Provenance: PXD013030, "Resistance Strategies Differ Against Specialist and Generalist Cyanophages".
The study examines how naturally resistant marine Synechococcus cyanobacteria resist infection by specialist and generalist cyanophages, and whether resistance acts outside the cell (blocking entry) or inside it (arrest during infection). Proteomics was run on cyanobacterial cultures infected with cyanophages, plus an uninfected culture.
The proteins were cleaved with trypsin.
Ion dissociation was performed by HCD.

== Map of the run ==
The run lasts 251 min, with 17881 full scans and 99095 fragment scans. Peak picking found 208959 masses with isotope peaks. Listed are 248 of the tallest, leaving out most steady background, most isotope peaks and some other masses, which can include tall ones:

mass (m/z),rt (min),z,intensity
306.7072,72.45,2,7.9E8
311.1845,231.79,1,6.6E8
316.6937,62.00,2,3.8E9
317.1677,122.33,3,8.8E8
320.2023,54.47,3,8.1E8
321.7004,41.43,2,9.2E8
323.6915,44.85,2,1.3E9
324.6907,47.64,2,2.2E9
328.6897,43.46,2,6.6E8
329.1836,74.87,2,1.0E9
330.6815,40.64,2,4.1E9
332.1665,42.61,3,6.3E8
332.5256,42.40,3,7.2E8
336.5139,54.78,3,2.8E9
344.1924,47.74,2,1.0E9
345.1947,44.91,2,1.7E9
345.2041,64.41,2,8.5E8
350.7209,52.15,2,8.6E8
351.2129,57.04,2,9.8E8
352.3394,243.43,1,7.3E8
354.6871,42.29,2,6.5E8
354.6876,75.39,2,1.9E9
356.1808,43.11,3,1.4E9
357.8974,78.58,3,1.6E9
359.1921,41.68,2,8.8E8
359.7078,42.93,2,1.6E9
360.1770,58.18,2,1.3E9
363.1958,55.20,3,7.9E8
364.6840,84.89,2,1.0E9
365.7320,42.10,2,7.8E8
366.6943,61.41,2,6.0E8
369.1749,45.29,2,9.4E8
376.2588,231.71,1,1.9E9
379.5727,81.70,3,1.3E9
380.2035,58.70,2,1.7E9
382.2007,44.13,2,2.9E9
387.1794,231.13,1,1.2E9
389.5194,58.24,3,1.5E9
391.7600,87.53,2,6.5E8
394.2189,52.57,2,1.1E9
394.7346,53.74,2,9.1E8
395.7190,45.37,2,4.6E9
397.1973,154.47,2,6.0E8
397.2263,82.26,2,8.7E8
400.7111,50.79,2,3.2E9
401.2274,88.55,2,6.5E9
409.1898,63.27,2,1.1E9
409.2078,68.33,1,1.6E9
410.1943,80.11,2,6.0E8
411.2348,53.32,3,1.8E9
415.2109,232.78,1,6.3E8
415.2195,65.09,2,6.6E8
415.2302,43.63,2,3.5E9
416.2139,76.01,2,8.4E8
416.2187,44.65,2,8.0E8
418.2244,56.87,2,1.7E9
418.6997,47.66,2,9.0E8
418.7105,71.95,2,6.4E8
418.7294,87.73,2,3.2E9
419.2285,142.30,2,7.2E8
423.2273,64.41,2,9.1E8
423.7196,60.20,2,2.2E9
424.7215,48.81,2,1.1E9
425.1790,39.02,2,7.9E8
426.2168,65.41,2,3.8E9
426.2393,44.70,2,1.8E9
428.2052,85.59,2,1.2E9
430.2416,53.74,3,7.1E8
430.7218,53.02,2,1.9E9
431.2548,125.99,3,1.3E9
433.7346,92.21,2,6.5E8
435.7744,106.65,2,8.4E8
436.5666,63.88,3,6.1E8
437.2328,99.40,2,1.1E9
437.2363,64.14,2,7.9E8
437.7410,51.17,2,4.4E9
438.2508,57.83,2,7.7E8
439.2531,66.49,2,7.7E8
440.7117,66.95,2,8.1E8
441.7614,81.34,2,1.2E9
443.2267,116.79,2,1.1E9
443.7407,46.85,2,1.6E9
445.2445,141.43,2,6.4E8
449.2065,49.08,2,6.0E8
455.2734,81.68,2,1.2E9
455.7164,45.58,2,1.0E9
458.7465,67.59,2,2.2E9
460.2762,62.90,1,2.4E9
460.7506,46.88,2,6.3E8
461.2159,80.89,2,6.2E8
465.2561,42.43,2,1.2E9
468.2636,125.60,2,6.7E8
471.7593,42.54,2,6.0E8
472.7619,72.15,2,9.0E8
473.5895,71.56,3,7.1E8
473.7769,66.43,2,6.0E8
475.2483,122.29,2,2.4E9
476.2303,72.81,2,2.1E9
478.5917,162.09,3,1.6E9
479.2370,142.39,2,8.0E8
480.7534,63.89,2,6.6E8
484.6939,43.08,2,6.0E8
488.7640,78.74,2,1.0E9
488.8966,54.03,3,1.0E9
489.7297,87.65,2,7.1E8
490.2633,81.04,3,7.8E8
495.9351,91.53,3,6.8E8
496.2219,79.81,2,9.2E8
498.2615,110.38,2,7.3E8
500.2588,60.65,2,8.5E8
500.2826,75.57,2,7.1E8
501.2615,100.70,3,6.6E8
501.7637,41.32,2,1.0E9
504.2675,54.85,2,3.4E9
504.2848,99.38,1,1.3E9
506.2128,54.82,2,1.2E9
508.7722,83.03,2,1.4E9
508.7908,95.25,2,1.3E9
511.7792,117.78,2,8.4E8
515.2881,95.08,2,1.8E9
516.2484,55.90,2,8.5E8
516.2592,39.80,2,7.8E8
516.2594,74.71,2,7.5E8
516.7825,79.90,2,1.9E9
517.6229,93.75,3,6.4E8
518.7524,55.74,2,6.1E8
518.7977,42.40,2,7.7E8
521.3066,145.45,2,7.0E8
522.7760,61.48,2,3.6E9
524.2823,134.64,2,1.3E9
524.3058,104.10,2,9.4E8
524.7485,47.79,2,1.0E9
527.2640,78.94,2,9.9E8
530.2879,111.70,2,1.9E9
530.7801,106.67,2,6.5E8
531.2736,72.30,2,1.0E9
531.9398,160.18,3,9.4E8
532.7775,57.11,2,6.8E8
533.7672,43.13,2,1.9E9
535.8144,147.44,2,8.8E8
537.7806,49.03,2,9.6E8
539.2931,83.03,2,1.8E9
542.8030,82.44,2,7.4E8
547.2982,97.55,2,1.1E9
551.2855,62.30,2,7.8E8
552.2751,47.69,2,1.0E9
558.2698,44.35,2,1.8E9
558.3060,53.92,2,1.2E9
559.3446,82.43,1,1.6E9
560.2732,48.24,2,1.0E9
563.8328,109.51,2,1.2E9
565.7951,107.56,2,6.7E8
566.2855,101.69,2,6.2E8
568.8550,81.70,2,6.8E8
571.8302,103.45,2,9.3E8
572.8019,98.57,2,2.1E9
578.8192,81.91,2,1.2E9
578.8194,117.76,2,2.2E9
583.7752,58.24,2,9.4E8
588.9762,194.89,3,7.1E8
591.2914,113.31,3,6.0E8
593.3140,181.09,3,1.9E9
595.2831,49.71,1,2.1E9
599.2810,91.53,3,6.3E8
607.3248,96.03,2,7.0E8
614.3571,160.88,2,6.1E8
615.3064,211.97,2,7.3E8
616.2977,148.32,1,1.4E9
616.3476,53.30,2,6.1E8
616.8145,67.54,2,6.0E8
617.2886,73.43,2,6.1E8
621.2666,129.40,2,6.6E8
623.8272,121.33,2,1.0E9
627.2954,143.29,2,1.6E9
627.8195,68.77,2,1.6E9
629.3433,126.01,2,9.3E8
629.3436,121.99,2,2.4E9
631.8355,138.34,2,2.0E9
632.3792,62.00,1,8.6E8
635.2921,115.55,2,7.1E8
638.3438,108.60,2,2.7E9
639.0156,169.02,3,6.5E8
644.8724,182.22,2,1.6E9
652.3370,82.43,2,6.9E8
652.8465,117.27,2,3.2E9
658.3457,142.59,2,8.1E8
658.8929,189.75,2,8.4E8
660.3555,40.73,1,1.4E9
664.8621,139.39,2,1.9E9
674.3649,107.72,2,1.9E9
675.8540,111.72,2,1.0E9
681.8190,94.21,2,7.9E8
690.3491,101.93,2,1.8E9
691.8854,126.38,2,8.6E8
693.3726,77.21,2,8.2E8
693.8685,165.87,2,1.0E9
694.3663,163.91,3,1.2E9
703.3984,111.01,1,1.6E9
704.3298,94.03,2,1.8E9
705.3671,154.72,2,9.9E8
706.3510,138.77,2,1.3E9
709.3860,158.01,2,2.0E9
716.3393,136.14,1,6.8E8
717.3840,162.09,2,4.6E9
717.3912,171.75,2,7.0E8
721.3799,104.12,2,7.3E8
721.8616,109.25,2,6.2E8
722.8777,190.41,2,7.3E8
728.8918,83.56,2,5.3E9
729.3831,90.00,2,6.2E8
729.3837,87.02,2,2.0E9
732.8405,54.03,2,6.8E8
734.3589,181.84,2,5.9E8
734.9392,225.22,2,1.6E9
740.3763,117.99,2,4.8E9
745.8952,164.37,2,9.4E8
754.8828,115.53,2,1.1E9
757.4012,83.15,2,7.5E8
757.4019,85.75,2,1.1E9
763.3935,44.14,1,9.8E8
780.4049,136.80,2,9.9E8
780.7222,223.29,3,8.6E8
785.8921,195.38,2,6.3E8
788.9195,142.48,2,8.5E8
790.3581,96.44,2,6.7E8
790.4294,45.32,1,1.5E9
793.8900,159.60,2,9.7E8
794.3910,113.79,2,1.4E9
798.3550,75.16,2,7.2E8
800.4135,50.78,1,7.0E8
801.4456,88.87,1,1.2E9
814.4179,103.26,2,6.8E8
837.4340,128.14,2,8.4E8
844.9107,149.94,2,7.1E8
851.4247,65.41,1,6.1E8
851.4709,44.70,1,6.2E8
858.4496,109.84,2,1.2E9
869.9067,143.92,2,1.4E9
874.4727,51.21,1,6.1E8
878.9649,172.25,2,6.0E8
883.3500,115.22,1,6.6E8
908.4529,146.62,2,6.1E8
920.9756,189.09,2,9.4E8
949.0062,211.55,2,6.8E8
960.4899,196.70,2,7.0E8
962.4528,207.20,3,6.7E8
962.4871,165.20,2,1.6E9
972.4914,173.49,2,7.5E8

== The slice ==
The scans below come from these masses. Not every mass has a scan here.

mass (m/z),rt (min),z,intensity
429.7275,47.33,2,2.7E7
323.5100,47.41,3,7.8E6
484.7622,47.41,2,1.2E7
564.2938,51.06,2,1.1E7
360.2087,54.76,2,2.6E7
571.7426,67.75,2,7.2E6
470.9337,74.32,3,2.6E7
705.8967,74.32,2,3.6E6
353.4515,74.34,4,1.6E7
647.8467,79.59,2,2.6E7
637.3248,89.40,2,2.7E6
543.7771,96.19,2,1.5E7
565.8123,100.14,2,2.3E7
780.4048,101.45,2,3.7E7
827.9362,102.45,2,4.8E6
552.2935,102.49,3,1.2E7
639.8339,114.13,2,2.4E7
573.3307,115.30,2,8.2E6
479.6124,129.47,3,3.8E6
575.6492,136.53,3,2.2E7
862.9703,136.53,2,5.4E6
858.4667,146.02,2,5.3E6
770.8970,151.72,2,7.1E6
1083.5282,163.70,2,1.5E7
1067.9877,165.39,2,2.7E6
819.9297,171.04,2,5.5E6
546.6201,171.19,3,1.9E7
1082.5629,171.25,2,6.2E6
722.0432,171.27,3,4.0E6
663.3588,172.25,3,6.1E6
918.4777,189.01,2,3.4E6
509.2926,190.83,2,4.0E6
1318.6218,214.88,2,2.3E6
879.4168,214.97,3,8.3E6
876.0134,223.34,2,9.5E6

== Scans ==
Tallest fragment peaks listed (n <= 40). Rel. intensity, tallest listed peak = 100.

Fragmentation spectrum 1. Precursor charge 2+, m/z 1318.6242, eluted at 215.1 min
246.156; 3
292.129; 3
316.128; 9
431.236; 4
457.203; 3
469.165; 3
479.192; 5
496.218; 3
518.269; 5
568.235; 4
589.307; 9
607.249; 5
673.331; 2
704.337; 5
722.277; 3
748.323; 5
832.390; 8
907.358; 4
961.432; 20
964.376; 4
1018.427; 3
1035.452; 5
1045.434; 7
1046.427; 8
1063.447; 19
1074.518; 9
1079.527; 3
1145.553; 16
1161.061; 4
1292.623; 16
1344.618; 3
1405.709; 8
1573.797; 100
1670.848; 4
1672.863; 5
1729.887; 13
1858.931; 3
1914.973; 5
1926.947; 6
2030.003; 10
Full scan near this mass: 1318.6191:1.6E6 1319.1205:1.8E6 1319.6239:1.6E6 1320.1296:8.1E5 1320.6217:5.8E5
Possible peptides:
1) WEYQN[+0.9840]GQGVPALFAIEQDASGQAR (confidence 99%)
Peak annotations: y15 1573.797, y9 961.432, b9 1063.447, y11 1145.553, y12 1292.623, y17 1729.887, y20 2030.003, y6 589.307, b2 316.128, y10 1074.518, y13 1405.709, b9-NH3 1046.427, y8 832.390, b9-H2O 1045.434, b3 479.192, y5 518.269, y19 1914.973, y16 1672.863, b4 607.249, y7 704.337, a9 1035.452, b7 907.358, y4 431.236, y22++ 1161.061, b8 964.376, y2 246.156, b5 722.277, y21++ 1079.527, internal-YQ 292.129, b12 1344.618

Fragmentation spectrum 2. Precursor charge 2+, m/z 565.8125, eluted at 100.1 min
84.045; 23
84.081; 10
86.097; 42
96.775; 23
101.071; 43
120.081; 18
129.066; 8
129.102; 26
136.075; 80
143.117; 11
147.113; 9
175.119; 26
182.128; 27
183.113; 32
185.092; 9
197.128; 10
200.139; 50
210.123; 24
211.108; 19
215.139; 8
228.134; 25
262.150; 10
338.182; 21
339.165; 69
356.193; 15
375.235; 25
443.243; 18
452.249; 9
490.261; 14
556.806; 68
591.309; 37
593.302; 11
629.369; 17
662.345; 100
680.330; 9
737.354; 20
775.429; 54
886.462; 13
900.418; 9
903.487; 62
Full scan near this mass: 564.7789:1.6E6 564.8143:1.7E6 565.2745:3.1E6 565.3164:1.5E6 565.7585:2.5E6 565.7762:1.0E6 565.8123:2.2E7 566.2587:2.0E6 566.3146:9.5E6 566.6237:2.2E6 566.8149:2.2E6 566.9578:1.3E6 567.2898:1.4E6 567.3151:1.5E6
Possible peptides:
1) QVQIATDISR (confidence 99%)
Peak annotations: y6 662.345, b3-NH3 339.165, prec-H2O++ 556.806, y8 903.487, y7 775.429, a2 200.139, a1 101.071, imm L/I 86.097, y5 591.309, y1 175.119, b2 228.134, y3 375.235, b2-H2O 210.123, imm Q-NH3 84.045, b3-H2O 338.182, b2-NH3 211.108, y8-H2O++ 443.243, b3 356.193, y4 490.261, y8-NH3 886.462, y2 262.150, y8++ 452.249

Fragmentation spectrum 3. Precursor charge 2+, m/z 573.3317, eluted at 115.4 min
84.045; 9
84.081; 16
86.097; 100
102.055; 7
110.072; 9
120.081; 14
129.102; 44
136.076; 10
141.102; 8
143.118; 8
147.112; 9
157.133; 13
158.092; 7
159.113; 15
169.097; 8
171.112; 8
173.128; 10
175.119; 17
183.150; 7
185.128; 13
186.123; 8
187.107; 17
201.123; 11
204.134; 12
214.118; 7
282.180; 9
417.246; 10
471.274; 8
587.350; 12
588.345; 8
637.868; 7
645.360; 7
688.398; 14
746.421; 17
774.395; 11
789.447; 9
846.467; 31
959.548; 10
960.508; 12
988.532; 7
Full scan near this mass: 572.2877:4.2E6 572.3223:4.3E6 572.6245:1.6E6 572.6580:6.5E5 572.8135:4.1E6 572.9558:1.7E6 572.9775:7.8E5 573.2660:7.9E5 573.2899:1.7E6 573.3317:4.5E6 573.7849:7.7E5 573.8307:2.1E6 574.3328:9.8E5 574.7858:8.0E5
Possible peptides:
1) VSLGTTGIGGVGK (confidence 99%)
Peak annotations: imm L/I 86.097, y1-H2O 129.102, y10 846.467, b2 187.107, imm K-NH3 84.081, a2 159.113, y8 688.398, y7 587.350, y2 204.134, internal-SL 201.123, y11 959.548, internal-SL-CO 173.128, y5 417.246, b3-H2O 282.180, y9 789.447, y1 147.112, b2-H2O 169.097, internal-LG 171.112, internal-LG-CO 143.118, y11-H2O++ 471.274, y2-H2O 186.123, internal-GGV 214.118

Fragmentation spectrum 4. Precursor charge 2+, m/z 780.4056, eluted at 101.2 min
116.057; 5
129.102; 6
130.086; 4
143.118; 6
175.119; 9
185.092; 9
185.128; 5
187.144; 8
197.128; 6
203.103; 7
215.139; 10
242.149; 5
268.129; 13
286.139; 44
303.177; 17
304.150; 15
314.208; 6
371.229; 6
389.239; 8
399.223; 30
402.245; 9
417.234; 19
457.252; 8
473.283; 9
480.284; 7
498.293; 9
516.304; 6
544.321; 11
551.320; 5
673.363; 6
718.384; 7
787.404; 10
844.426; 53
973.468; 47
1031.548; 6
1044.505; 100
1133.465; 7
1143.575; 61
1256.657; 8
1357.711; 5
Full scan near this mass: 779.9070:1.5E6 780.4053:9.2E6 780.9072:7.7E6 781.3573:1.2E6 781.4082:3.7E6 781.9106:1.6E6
Possible peptides:
1) TTTIVAEGNEAAVGAR (confidence 99%)
Peak annotations: y11 1044.505, y12 1143.575, y9 844.426, y10 973.468, b3-H2O 286.139, b4-H2O 399.223, b4 417.234, y3 303.177, b3 304.150, y6 544.321, y8 787.404, internal-TI 215.139, b5-H2O 498.293, b2-H2O 185.092, y4 402.245, y1 175.119, y5 473.283, internal-TI-CO 187.144, y13 1256.657, a4 389.239, b2 203.103, y7 673.363, internal-TIV 314.208, b5 516.304, internal-TI-H2O 197.128, y14 1357.711, internal-AAV 242.149

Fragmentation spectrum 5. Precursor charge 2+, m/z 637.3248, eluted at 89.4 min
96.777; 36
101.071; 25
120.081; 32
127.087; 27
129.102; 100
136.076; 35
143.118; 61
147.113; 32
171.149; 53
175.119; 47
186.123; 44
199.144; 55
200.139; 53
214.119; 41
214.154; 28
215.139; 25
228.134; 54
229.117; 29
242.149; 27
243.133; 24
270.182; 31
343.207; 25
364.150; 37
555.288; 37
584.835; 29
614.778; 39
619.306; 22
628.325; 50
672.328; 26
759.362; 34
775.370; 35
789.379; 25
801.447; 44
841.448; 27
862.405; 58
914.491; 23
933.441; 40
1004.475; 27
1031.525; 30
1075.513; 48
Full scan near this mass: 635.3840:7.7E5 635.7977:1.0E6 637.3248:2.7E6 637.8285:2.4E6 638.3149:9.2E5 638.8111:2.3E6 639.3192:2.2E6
Possible peptides:
1) VVAAASGYPDAPR (confidence 90%)
Peak annotations: y8 862.405, b2 199.144, a2 171.149, prec-H2O++ 628.325, y11 1075.513, y1 175.119, internal-AAA 214.119, y9 933.441, y5 555.288, imm Y 136.076, y7 775.370, b3 270.182, internal-VAA 242.149, y10 1004.475, y3 343.207

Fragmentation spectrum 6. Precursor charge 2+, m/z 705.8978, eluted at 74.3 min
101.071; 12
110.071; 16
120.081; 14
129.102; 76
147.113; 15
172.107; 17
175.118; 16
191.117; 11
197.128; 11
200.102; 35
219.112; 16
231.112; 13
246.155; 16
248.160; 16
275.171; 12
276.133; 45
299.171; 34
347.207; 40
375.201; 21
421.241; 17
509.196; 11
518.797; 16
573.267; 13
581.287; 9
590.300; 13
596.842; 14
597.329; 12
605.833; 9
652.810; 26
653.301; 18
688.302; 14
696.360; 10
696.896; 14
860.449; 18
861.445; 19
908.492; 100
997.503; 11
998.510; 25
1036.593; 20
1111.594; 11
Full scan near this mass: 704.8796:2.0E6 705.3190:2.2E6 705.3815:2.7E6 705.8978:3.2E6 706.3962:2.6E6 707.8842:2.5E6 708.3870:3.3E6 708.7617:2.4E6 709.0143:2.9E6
Possible peptides:
1) AFGVKPTGHAGLGAK (confidence 99%)
Peak annotations: y10 908.492, y1-H2O 129.102, b3 276.133, a4 347.207, internal-AGLG 299.171, b4 375.201, y11 1036.593, b2 219.112, y11++ 518.797, imm H 110.071, y1 147.113, y13++ 596.842, prec-H2O++ 696.896, imm F 120.081, b13++ 597.329, y3 275.171, a2 191.117

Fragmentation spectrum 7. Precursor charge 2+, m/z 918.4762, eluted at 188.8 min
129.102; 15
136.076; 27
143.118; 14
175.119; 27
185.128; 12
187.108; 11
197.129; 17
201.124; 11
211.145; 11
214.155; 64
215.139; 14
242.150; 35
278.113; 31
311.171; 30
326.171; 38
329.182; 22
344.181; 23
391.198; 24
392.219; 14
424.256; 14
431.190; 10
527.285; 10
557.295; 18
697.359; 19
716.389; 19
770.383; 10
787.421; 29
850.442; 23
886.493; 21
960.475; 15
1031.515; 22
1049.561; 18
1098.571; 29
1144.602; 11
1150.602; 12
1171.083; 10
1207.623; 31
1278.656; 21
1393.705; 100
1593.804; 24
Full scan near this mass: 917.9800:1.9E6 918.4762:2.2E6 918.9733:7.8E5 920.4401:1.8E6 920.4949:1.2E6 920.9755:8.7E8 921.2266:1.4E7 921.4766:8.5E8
Possible peptides:
1) LTEVPFDAIYSSPLQR (confidence 80%)
Peak annotations: y12 1393.705, b3-H2O 326.171, imm Y 136.076, y1 175.119, b3 344.181, y7 850.442, y11-H2O 1278.656, y12++ 697.359, b2-H2O 197.129, b2 215.139, internal-PFDA 431.190

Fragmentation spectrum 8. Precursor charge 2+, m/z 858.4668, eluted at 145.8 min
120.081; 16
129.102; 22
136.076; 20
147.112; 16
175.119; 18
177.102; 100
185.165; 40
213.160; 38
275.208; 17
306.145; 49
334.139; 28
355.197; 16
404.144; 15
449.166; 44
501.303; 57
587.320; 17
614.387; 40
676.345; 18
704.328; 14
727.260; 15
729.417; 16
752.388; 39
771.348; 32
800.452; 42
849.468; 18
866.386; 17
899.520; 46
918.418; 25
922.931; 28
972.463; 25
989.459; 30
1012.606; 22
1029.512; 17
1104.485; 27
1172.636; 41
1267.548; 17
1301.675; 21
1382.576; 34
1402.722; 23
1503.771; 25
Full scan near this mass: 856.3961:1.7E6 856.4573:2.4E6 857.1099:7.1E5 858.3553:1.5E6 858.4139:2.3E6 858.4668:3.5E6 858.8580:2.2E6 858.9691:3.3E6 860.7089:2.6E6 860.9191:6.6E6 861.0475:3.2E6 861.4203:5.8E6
Possible peptides:
1) VLTTEC[+57.0215]IVADLPEKK (confidence 99%)
Peak annotations: y4 501.303, y8 899.520, y7 800.452, y10 1172.636, y5 614.387, a2 185.165, y13++ 752.388, b2 213.160, y13 1503.771, y12 1402.722, y1-H2O 129.102, y9 1012.606, y11 1301.675, prec-H2O++ 849.468, y2 275.208, y6 729.417, y1 147.112, internal-PEK 355.197, b6 704.328

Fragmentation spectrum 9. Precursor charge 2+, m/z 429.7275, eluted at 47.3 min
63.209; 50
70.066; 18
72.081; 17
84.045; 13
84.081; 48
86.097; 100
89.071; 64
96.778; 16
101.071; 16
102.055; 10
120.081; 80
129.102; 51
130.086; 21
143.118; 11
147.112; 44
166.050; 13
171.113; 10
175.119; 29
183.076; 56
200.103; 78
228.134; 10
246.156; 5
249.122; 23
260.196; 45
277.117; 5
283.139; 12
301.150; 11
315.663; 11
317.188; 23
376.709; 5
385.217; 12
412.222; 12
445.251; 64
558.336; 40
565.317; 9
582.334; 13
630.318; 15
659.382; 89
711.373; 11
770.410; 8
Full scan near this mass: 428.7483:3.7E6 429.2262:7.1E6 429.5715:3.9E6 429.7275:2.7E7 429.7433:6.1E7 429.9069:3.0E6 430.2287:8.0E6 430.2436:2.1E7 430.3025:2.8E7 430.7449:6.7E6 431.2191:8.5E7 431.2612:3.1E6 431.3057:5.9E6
Possible peptides:
1) FEQHGIK (confidence 95%)
Peak annotations: imm L/I 86.097, imm F 120.081, y1-H2O 129.102, imm K-NH3 84.081, y2 260.196, y1 147.112, a2 249.122, y1-NH3 130.086, imm Q 101.071, y5 582.334, imm E-H2O 84.045, y6 711.373, imm E 102.055, b2 277.117

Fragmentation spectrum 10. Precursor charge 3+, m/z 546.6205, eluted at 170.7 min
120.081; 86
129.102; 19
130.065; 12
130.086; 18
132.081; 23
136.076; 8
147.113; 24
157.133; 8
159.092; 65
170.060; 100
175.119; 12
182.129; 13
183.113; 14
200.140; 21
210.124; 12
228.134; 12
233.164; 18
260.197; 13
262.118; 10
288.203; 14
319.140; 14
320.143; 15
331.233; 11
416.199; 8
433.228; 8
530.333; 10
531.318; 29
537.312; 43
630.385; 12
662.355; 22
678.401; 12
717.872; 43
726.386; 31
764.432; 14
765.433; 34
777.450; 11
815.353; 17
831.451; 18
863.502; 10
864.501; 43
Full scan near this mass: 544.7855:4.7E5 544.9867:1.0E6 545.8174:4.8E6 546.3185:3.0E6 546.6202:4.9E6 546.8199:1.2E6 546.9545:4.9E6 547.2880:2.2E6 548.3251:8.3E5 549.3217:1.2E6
Possible peptides:
1) WQNRFEFVAEAIK (confidence 99%)
Peak annotations: imm F 120.081, imm W 159.092, y12-NH3++ 717.872, y12++ 726.386, y5 531.318, y1 147.113, y11++ 662.355, y1-H2O 129.102, y1-NH3 130.086, y2 260.197, y6 630.385, y7 777.450, y3 331.233

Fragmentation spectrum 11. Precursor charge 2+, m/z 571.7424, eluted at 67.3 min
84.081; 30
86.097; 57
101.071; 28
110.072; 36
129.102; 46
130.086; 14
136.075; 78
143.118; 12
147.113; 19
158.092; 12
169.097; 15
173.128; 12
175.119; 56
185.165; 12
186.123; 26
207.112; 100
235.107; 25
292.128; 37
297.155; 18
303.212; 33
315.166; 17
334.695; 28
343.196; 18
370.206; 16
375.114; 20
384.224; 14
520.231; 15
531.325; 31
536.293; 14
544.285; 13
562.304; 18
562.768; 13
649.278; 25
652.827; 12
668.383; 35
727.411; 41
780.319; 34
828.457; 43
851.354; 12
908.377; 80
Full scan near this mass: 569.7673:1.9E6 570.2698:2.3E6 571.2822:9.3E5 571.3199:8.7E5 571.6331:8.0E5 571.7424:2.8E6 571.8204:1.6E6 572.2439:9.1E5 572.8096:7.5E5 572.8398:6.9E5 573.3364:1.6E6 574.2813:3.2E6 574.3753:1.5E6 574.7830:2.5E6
Possible peptides:
1) AYGAMEESER (confidence 99%)
Peak annotations: a2 207.112, y8 908.377, imm Y 136.075, y1 175.119, b3 292.128, y6 780.319, b2 235.107, y5 649.278, y4 520.231, y1-NH3 158.092, y7 851.354

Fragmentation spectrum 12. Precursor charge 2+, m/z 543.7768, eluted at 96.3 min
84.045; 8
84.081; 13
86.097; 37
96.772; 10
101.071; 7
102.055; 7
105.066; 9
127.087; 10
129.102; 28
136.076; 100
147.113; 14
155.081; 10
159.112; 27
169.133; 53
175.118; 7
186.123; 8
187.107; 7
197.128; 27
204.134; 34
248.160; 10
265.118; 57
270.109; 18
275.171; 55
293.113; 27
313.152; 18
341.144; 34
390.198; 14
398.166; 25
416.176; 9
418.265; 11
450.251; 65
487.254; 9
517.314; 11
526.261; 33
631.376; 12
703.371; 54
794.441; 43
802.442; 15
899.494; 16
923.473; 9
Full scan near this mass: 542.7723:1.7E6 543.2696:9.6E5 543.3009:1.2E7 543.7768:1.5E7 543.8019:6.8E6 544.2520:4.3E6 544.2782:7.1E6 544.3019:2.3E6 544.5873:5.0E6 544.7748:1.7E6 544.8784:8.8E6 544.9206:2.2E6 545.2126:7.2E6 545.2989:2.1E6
Possible peptides:
1) YEYNVAVTK (confidence 99%)
Peak annotations: imm Y 136.076, a2 265.118, y7 794.441, y1-H2O 129.102, b2 293.113, y1 147.113, imm K-NH3 84.081, y6 631.376, y4 418.265, y2 248.160, y8 923.473, imm E-H2O 84.045, imm E 102.055

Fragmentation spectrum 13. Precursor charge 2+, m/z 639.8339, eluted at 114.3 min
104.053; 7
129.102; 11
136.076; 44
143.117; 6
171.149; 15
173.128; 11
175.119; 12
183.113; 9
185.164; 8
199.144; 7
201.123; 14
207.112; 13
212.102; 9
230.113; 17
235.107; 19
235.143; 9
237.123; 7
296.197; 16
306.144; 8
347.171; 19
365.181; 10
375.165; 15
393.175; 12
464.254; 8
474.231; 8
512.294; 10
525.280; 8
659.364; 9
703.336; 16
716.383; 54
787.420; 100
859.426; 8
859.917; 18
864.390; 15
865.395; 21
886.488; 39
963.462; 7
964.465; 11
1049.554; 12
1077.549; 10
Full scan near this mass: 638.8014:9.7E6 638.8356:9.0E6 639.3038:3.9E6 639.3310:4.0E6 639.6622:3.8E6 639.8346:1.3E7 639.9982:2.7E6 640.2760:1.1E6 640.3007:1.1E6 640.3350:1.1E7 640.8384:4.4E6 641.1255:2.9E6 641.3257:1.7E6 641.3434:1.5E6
Possible peptides:
1) AGTYVAGFSHLR (confidence 99%)
Peak annotations: y7 787.420, y6 716.383, imm Y 136.076, y8 886.488, internal-FS 235.107, b3 230.113, b4-H2O 375.165, internal-FS-CO 207.112, b4 393.175, y9 1049.554, y1 175.119, a4 365.181, y4 512.294, y5 659.364, b3-H2O 212.102, b5-H2O 474.231, y9++ 525.280

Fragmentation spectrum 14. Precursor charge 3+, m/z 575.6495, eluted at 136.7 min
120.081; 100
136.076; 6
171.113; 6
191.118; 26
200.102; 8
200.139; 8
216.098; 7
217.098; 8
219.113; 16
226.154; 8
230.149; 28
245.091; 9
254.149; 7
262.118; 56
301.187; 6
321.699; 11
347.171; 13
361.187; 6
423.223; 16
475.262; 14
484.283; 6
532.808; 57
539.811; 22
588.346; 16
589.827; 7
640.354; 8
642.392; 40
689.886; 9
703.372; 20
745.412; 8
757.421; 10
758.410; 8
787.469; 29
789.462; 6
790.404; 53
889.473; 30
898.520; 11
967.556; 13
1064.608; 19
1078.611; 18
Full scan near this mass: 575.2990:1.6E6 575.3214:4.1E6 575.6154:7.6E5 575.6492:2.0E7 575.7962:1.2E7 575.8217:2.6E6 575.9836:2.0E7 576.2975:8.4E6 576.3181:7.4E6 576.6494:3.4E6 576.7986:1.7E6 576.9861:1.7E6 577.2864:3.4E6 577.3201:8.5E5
Possible peptides:
1) FAQVTNPPIDPLREK (confidence 99%)
Peak annotations: imm F 120.081, y9++ 532.808, y5 642.392, a2 191.118, y9 1064.608, b2 219.113, internal-PPID 423.223, y8 967.556, b3 347.171, y5++ 321.699, y6 757.421, y12++ 689.886, y11++ 640.354, internal-AQ 200.102, internal-TN 216.098, y10++ 589.827, y8++ 484.283

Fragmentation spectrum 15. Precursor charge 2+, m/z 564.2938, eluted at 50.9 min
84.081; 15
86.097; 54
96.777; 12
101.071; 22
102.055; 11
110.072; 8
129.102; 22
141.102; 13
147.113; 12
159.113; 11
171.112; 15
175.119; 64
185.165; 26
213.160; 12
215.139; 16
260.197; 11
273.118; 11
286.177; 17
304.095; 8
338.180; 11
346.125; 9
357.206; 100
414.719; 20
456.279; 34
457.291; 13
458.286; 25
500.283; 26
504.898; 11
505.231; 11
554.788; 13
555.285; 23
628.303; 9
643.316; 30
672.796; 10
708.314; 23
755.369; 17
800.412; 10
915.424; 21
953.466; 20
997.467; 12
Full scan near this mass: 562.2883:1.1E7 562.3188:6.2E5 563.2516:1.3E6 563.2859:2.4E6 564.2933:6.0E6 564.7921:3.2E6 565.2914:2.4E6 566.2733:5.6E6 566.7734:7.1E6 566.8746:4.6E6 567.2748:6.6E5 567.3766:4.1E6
Possible peptides:
1) VINSAPENQR (confidence 90%)
Peak annotations: y1 175.119, imm L/I 86.097, y5 643.316, a2 185.165, prec-H2O++ 555.285, imm Q 101.071, y8 915.424, b9 953.466, b2 213.160, internal-NSA 273.118, imm E 102.055

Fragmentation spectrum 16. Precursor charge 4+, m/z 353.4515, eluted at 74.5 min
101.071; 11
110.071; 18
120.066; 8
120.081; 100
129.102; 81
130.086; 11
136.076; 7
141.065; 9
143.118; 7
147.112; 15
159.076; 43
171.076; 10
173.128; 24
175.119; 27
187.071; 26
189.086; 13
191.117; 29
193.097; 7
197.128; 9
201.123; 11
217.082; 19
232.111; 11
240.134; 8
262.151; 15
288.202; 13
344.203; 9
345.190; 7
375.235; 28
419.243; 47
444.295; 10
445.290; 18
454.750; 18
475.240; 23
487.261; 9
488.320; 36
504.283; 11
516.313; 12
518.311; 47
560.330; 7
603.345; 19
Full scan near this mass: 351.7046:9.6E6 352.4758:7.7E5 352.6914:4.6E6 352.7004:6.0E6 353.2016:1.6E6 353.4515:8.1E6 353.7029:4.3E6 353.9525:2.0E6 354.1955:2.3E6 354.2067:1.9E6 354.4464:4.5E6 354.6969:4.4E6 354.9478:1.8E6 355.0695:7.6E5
Possible peptides:
1) AFGVKPTGHAGLGAK (confidence 60%)
Peak annotations: imm F 120.081, y1-H2O 129.102, a2 191.117, b10-NH3++ 475.240, y10++ 454.750, imm H 110.071, y1 147.112, y6 516.313, y2-NH3 201.123, y1-NH3 130.086

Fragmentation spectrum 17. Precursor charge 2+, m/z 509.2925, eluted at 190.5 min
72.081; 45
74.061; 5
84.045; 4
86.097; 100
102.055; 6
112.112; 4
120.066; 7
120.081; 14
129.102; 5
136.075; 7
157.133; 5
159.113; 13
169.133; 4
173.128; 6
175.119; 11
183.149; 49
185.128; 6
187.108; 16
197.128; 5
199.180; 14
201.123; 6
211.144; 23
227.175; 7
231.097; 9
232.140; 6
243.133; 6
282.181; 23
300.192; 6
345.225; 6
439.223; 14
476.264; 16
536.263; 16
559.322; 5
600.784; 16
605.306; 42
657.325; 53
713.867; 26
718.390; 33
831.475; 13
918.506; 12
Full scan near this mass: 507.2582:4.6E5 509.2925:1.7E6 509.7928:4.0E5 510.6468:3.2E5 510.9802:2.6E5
Possible peptides:
1) VSLLEMIGR (confidence 99%)
Peak annotations: imm L/I 86.097, imm V 72.081, y5 605.306, y6 718.390, b3-H2O 282.181, b2 187.108, y4 476.264, internal-LL-CO 199.180, y7 831.475, a2 159.113, y8 918.506, y1 175.119, internal-LL 227.175, internal-SL-CO 173.128, internal-LE 243.133, imm E 102.055, internal-SL 201.123, b3 300.192, y3 345.225, y2 232.140, imm E-H2O 84.045

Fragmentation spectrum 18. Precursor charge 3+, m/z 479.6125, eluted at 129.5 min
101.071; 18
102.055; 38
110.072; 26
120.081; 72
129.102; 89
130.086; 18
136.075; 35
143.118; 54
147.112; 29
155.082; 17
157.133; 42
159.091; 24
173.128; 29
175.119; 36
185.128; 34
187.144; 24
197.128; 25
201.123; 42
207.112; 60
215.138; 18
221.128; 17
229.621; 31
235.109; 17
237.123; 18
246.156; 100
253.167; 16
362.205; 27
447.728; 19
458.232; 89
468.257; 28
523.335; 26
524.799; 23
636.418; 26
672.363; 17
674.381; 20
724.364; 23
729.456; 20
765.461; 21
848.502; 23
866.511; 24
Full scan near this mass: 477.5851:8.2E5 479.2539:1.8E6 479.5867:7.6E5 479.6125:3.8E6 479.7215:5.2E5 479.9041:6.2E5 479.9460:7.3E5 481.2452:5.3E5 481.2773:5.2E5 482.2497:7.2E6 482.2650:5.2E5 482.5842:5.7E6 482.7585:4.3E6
Possible peptides: none found

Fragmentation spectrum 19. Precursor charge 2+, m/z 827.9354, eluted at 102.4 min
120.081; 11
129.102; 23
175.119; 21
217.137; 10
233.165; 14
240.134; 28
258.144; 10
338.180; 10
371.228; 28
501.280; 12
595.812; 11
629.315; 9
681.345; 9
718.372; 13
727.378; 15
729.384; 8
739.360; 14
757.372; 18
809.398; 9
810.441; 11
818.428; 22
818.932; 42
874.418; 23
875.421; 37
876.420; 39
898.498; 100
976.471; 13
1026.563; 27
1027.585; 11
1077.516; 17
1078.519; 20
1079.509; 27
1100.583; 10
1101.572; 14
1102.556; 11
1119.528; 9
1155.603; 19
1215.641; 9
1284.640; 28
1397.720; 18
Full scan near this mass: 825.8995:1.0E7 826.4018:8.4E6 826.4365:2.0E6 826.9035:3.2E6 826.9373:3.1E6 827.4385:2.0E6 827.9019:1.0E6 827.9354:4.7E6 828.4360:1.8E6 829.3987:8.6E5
Possible peptides:
1) EKIEEQPSSPELIR (confidence 90%)
Peak annotations: y8 898.498, prec-H2O++ 818.932, b3 371.228, y11 1284.640, b2-H2O 240.134, y9 1026.563, y1 175.119, y10 1155.603, y12 1397.720, b6 757.372, b6-H2O 739.360, b2 258.144, b5 629.315

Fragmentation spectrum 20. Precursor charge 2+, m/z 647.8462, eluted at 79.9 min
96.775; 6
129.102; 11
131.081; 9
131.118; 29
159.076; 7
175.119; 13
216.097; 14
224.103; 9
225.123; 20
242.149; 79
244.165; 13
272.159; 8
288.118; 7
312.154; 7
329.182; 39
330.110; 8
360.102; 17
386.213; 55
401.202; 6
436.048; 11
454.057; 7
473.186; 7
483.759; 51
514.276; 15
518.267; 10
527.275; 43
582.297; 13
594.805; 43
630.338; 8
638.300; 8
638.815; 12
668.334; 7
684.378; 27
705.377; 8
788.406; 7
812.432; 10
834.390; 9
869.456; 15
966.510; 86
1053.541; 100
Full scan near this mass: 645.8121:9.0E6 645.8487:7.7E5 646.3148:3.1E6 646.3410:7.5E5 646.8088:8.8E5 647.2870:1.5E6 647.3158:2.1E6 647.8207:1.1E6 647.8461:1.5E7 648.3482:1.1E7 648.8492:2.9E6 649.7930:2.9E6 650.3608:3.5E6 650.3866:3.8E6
Possible peptides:
1) IQSPGQGLQPNR (confidence 99%)
Peak annotations: y10 1053.541, y9 966.510, b2 242.149, y3 386.213, y9++ 483.759, y10++ 527.275, b3 329.182, y6 684.378, b2-NH3 225.123, y4 514.276, y8 869.456, internal-QS 216.097, y11-H2O++ 582.297, y1 175.119, y7 812.432, y10-H2O++ 518.267, b7 668.334, b3-NH3 312.154

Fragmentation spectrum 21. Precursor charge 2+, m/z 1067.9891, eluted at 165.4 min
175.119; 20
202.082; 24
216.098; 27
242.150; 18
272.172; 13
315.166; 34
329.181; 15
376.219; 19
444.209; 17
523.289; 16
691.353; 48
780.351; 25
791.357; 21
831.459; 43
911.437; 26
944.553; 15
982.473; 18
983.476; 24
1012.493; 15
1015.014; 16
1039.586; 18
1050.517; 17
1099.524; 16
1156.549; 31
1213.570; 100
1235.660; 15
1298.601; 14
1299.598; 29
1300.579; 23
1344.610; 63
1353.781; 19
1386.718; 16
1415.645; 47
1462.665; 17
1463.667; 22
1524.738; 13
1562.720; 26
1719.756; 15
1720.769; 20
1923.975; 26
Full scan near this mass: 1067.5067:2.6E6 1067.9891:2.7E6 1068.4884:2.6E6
Possible peptides:
1) TNLDEFAMGGSTETSAFGATK (confidence 90%)
Peak annotations: y13 1213.570, y14 1344.610, y15 1415.645, y12 1156.549, b2 216.098, y16 1562.720, internal-GGS 202.082, b7 791.357, y4 376.219, b4 444.209, y11 1099.524, y5 523.289, b3 329.181, y10 1012.493

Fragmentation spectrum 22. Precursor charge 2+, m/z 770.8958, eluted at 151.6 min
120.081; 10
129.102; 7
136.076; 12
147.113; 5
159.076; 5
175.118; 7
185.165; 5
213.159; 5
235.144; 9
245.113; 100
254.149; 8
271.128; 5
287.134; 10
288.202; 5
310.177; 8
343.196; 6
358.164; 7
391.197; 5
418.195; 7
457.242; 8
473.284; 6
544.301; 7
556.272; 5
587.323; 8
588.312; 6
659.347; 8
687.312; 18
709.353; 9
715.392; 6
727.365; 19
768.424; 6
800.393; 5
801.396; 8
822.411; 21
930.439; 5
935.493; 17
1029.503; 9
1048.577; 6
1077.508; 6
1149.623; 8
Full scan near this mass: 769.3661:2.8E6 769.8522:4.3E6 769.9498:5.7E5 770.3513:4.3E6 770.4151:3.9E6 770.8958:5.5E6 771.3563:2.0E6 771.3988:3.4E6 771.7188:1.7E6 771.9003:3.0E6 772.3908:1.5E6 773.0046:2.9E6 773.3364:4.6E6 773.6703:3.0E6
Possible peptides:
1) ASIAADPTLQSQLPE (confidence 80%)
Peak annotations: y2 245.113, b8 727.365, b8-H2O 709.353, b3-H2O 254.149, internal-LQSQ 457.242, b4 343.196, b2 159.076, y5-NH3 556.272

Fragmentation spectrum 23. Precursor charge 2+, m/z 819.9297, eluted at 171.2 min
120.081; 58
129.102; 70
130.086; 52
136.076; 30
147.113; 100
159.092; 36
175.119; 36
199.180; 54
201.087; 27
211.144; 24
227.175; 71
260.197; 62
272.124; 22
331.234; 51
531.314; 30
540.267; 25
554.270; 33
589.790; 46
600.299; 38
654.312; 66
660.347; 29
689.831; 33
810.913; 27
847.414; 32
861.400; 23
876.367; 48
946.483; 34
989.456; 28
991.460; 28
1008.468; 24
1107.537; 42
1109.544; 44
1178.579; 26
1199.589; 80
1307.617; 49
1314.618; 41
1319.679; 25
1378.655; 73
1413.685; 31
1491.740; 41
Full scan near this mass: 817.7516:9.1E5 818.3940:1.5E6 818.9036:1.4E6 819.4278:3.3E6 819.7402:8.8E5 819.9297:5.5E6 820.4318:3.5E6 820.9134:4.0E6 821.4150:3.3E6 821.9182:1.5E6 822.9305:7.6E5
Possible peptides:
1) WQNRFEFVAEAIK as its M+1 isotope (confidence 99%)
Peak annotations: y1 147.113, b11 1378.655, y1-H2O 129.102, b10++ 654.312, y2 260.197, imm F 120.081, y1-NH3 130.086, y3 331.234, b10 1307.617, b9++ 589.790, b8 1107.537, b12 1491.740, imm W 159.092, b8++ 554.270, b11++ 689.831, y5 531.314, internal-AE 201.087, prec-NH3++ 810.913, b9 1178.579, b7 1008.468, b6 861.400, internal-AEA 272.124

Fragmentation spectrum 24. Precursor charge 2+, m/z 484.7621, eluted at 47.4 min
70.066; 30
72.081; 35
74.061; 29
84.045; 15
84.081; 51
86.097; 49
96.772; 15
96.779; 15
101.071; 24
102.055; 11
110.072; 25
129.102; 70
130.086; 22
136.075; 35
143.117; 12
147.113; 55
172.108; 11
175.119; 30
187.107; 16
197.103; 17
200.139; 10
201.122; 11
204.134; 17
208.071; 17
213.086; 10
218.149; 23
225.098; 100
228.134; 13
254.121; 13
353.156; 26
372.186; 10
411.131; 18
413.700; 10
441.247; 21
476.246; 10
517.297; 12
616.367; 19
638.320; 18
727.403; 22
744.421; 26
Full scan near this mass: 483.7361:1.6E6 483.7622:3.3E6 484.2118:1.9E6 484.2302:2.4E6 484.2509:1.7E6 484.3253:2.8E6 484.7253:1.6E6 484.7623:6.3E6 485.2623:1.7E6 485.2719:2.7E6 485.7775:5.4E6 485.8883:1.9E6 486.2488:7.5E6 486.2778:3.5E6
Possible peptides:
1) SHQVGELAK (confidence 99%)
Peak annotations: b2 225.098, y1-H2O 129.102, y1 147.113, imm K-NH3 84.081, imm L/I 86.097, imm V 72.081, y7 744.421, b3 353.156, imm H 110.072, imm Q 101.071, y2 218.149, y1-NH3 130.086, y7-NH3 727.403, y8++ 441.247, y6 616.367, a2 197.103, imm E-H2O 84.045, internal-QV 228.134, y5 517.297, imm E 102.055, y2-NH3 201.122, prec-NH3++ 476.246, y2-H2O 200.139

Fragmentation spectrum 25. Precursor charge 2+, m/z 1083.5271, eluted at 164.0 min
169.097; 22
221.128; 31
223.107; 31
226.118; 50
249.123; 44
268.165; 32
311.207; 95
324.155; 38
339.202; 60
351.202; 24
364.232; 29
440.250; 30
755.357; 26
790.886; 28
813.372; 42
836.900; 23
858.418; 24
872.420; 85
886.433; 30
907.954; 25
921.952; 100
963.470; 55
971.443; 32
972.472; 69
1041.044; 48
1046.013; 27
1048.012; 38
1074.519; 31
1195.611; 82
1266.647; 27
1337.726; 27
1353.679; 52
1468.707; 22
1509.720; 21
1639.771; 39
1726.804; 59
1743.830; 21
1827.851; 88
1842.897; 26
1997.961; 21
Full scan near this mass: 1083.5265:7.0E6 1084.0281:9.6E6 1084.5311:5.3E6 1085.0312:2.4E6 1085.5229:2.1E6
Possible peptides:
1) APGITSGNDSAPLRGDAYVTFG (confidence 99%)
Peak annotations: b19++ 921.952, a4 311.207, y18 1827.851, b18++ 872.420, y11 1195.611, b20++ 972.472, b4 339.202, y17 1726.804, b20-H2O++ 963.470, y13 1353.679, b3 226.118, internal-TF 249.123, b9 813.372, y16 1639.771, y21++ 1048.012, y3 324.155, b11 971.443, internal-PGI 268.165, prec-H2O++ 1074.519, internal-TF-CO 221.128, y2 223.107, b5 440.250, b17++ 790.886, y12 1266.647, b21++ 1046.013, b19 1842.897, y14 1468.707, b2 169.097, b18 1743.830, b16 1509.720, y20 1997.961

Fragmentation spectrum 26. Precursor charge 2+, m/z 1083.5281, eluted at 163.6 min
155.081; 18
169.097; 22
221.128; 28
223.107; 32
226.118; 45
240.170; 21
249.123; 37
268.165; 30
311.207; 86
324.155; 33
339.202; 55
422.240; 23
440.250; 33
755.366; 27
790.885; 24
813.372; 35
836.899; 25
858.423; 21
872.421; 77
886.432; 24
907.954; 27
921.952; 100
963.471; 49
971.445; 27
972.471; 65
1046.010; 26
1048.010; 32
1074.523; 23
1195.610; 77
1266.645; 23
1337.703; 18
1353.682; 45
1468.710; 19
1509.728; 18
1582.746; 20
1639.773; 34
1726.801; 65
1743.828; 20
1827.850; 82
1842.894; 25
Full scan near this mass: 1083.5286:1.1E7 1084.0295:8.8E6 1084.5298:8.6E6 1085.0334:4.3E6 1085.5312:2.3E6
The same precursor as scan 25 and at about the same time. Shared peaks include that scan's y11, y12, y13, y14, y16, y17, y18 and y21++.
Possible peptides:
1) APGITSGNDSAPLRGDAYVTFG (confidence 99%)
Peak annotations: b19++ 921.952, a4 311.207, y18 1827.850, b18++ 872.421, y11 1195.610, b20++ 972.471, y17 1726.801, b4 339.202, b20-H2O++ 963.471, b3 226.118, y13 1353.682, internal-TF 249.123, b9 813.372, y16 1639.773, y3 324.155, b5 440.250, y21++ 1048.010, y2 223.107, internal-PGI 268.165, internal-TF-CO 221.128, b11 971.445, b16++ 755.366, b21++ 1046.010, b19 1842.894, b17++ 790.885, b5-H2O 422.240, y12 1266.645, prec-H2O++ 1074.523, b2 169.097, y15 1582.746, b18 1743.828, y14 1468.710, internal-PG 155.081, b16 1509.728

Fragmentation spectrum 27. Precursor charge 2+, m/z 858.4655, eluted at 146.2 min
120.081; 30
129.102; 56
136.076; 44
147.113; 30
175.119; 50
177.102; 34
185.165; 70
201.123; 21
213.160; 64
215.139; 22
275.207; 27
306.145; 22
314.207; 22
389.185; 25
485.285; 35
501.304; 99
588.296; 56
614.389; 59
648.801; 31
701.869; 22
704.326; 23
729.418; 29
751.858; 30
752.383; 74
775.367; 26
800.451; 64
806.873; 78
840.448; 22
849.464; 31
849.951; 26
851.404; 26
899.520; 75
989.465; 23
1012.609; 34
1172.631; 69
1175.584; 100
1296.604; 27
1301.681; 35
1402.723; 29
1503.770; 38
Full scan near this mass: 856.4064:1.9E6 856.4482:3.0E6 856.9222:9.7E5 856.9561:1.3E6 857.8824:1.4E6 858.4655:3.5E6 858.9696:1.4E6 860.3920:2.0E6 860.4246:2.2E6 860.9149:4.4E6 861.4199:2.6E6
The same precursor as scan 8 and at about the same time. The peaks in common include that scan's y7, y8, y9, y10, y11, y12, y13 and y13++.
Possible peptides:
1) VLTTEC[+57.0215]IVADLPEKK (confidence 99%)
Peak annotations: y4 501.304, y8 899.520, y13++ 752.383, a2 185.165, y10 1172.631, y7 800.451, b2 213.160, y5 614.389, y1-H2O 129.102, y13 1503.770, y11 1301.681, y9 1012.609, prec-H2O++ 849.464, y1 147.113, y12 1402.723, y6 729.418, y2 275.207, prec-NH3++ 849.951, b6 704.326, y12++ 701.869, b3 314.207, internal-LT 215.139

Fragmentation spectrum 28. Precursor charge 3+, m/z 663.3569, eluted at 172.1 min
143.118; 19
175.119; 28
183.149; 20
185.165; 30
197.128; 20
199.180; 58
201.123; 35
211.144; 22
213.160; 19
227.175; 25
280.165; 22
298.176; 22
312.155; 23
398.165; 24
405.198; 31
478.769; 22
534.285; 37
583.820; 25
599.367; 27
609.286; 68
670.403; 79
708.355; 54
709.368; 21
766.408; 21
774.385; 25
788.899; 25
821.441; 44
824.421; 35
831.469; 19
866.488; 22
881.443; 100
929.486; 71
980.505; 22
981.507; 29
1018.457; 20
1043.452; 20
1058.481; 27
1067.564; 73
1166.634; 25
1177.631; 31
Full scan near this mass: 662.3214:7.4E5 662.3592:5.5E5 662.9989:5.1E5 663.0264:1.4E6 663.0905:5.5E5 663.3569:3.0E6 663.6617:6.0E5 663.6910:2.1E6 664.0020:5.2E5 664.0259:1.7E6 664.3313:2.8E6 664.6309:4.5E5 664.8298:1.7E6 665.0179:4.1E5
Possible peptides:
1) LLNAC[+57.0215]LDRVTEVTDQLK (confidence 60%)
Peak annotations: y15++ 881.443, y16-NH3++ 929.486, a2 199.180, y14++ 824.421, y13++ 788.899, b2 227.175

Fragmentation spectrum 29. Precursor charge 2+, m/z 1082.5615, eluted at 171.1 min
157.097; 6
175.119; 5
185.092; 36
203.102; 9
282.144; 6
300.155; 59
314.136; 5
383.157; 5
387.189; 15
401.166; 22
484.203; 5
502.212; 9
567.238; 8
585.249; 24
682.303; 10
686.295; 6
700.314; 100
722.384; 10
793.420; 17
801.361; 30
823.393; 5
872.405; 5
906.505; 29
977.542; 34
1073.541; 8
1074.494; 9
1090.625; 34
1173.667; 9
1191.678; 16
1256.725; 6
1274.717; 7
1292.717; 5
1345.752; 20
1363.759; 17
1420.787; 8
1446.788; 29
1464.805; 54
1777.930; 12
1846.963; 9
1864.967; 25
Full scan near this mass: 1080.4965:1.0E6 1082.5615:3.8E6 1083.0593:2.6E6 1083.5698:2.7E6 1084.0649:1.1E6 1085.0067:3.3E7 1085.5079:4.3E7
Possible peptides:
1) LASEAIHALALTTATPTDSPSP (confidence 99%)
Peak annotations: y7 700.314, y3 300.155, b15 1464.805, y2-H2O 185.092, b11 1090.625, b10 977.542, y8 801.361, b9 906.505, b15-H2O 1446.788, b19 1864.967, y6-H2O 585.249, internal-PTDS 401.166, b14-H2O 1345.752, b8 793.420, b14 1363.759, b12 1191.678, y4 387.189, b18 1777.930, b7 722.384, y7-H2O 682.303, b12-H2O 1173.667, y2 203.102, y5 502.212, b19-H2O 1846.963, y11 1074.494, b13-H2O 1274.717, y3-H2O 282.144, b13 1292.717, internal-PTD 314.136, y9 872.405, y5-H2O 484.203

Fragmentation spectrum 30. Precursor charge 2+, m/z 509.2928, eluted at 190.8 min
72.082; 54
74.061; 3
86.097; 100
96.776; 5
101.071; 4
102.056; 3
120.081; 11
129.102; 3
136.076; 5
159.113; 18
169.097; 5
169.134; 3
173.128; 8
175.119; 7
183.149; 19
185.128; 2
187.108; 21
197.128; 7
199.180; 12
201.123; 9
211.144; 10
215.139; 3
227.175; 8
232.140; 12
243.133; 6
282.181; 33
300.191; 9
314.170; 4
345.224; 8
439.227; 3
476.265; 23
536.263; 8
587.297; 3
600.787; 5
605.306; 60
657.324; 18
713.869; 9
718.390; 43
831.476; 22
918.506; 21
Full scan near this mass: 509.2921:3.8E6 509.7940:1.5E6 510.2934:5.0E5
The same precursor as scan 17 and at about the same time. Shared peaks include that scan's y1, y2, y3, y4, y5, y6, y7 and y8.
Possible peptides:
1) VSLLEMIGR (confidence 99%)
Peak annotations: imm L/I 86.097, y5 605.306, imm V 72.082, y6 718.390, b3-H2O 282.181, y4 476.265, y7 831.476, b2 187.108, y8 918.506, a2 159.113, internal-LL-CO 199.180, y2 232.140, b3 300.191, internal-SL 201.123, y3 345.224, internal-LL 227.175, internal-SL-CO 173.128, y1 175.119, internal-LE 243.133, b2-H2O 169.097, imm E 102.056, internal-LE-CO 215.139, y5-H2O 587.297

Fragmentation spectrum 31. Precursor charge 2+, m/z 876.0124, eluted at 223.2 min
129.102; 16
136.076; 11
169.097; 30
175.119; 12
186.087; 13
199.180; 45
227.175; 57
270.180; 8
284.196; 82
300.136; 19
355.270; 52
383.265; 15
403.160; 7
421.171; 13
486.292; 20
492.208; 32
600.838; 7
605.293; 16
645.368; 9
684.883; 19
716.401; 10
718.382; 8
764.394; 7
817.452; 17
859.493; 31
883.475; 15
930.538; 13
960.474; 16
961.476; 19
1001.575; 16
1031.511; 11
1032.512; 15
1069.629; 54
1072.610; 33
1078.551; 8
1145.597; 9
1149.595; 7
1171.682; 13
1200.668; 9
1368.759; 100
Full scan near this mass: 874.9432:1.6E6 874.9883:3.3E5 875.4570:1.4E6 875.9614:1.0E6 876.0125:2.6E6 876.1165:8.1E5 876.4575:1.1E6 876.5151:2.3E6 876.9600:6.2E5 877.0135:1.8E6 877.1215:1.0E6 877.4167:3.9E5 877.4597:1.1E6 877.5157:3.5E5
Possible peptides:
1) LIGVPAMPLPLYPELK (confidence 90%)
Peak annotations: y12 1368.759, b3 284.196, b2 227.175, y9 1069.629, a4 355.270, a2 199.180, y7 859.493, internal-PA 169.097, y4 486.292, y12++ 684.883, internal-PAM 300.136, y1-H2O 129.102, b4 383.265, imm Y 136.076, y10 1200.668, internal-IGV 270.180, y10++ 600.838

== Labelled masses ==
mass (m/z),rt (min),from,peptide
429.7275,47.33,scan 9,FEQHGIK
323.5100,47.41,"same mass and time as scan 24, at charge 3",SHQVGELAK
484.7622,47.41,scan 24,SHQVGELAK
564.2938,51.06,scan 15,VINSAPENQR
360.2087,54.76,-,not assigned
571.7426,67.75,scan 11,AYGAMEESER
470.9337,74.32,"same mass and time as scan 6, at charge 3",AFGVKPTGHAGLGAK
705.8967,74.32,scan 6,AFGVKPTGHAGLGAK
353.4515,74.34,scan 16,AFGVKPTGHAGLGAK (uncertain)
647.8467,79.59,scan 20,IQSPGQGLQPNR
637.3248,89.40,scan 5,VVAAASGYPDAPR
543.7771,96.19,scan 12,YEYNVAVTK
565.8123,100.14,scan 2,QVQIATDISR
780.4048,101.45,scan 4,TTTIVAEGNEAAVGAR
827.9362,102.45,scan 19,EKIEEQPSSPELIR
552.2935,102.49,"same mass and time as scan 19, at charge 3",EKIEEQPSSPELIR
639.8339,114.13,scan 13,AGTYVAGFSHLR
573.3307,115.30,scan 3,VSLGTTGIGGVGK
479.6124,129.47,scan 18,not assigned
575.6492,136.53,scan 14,FAQVTNPPIDPLREK
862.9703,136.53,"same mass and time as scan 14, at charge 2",FAQVTNPPIDPLREK
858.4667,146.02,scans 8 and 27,VLTTEC[+57.0215]IVADLPEKK
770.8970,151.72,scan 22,ASIAADPTLQSQLPE (uncertain)
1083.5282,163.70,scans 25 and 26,APGITSGNDSAPLRGDAYVTFG
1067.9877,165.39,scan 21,TNLDEFAMGGSTETSAFGATK
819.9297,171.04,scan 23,WQNRFEFVAEAIK as its M+1 isotope
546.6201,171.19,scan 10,WQNRFEFVAEAIK
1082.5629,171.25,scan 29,LASEAIHALALTTATPTDSPSP
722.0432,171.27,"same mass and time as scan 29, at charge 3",LASEAIHALALTTATPTDSPSP
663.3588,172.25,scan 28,LLNAC[+57.0215]LDRVTEVTDQLK (uncertain)
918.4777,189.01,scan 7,LTEVPFDAIYSSPLQR (uncertain)
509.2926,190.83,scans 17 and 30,VSLLEMIGR
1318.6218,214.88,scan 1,WEYQN[+0.9840]GQGVPALFAIEQDASGQAR
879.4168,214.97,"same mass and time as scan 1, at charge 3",WEYQN[+0.9840]GQGVPALFAIEQDASGQAR
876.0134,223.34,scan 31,LIGVPAMPLPLYPELK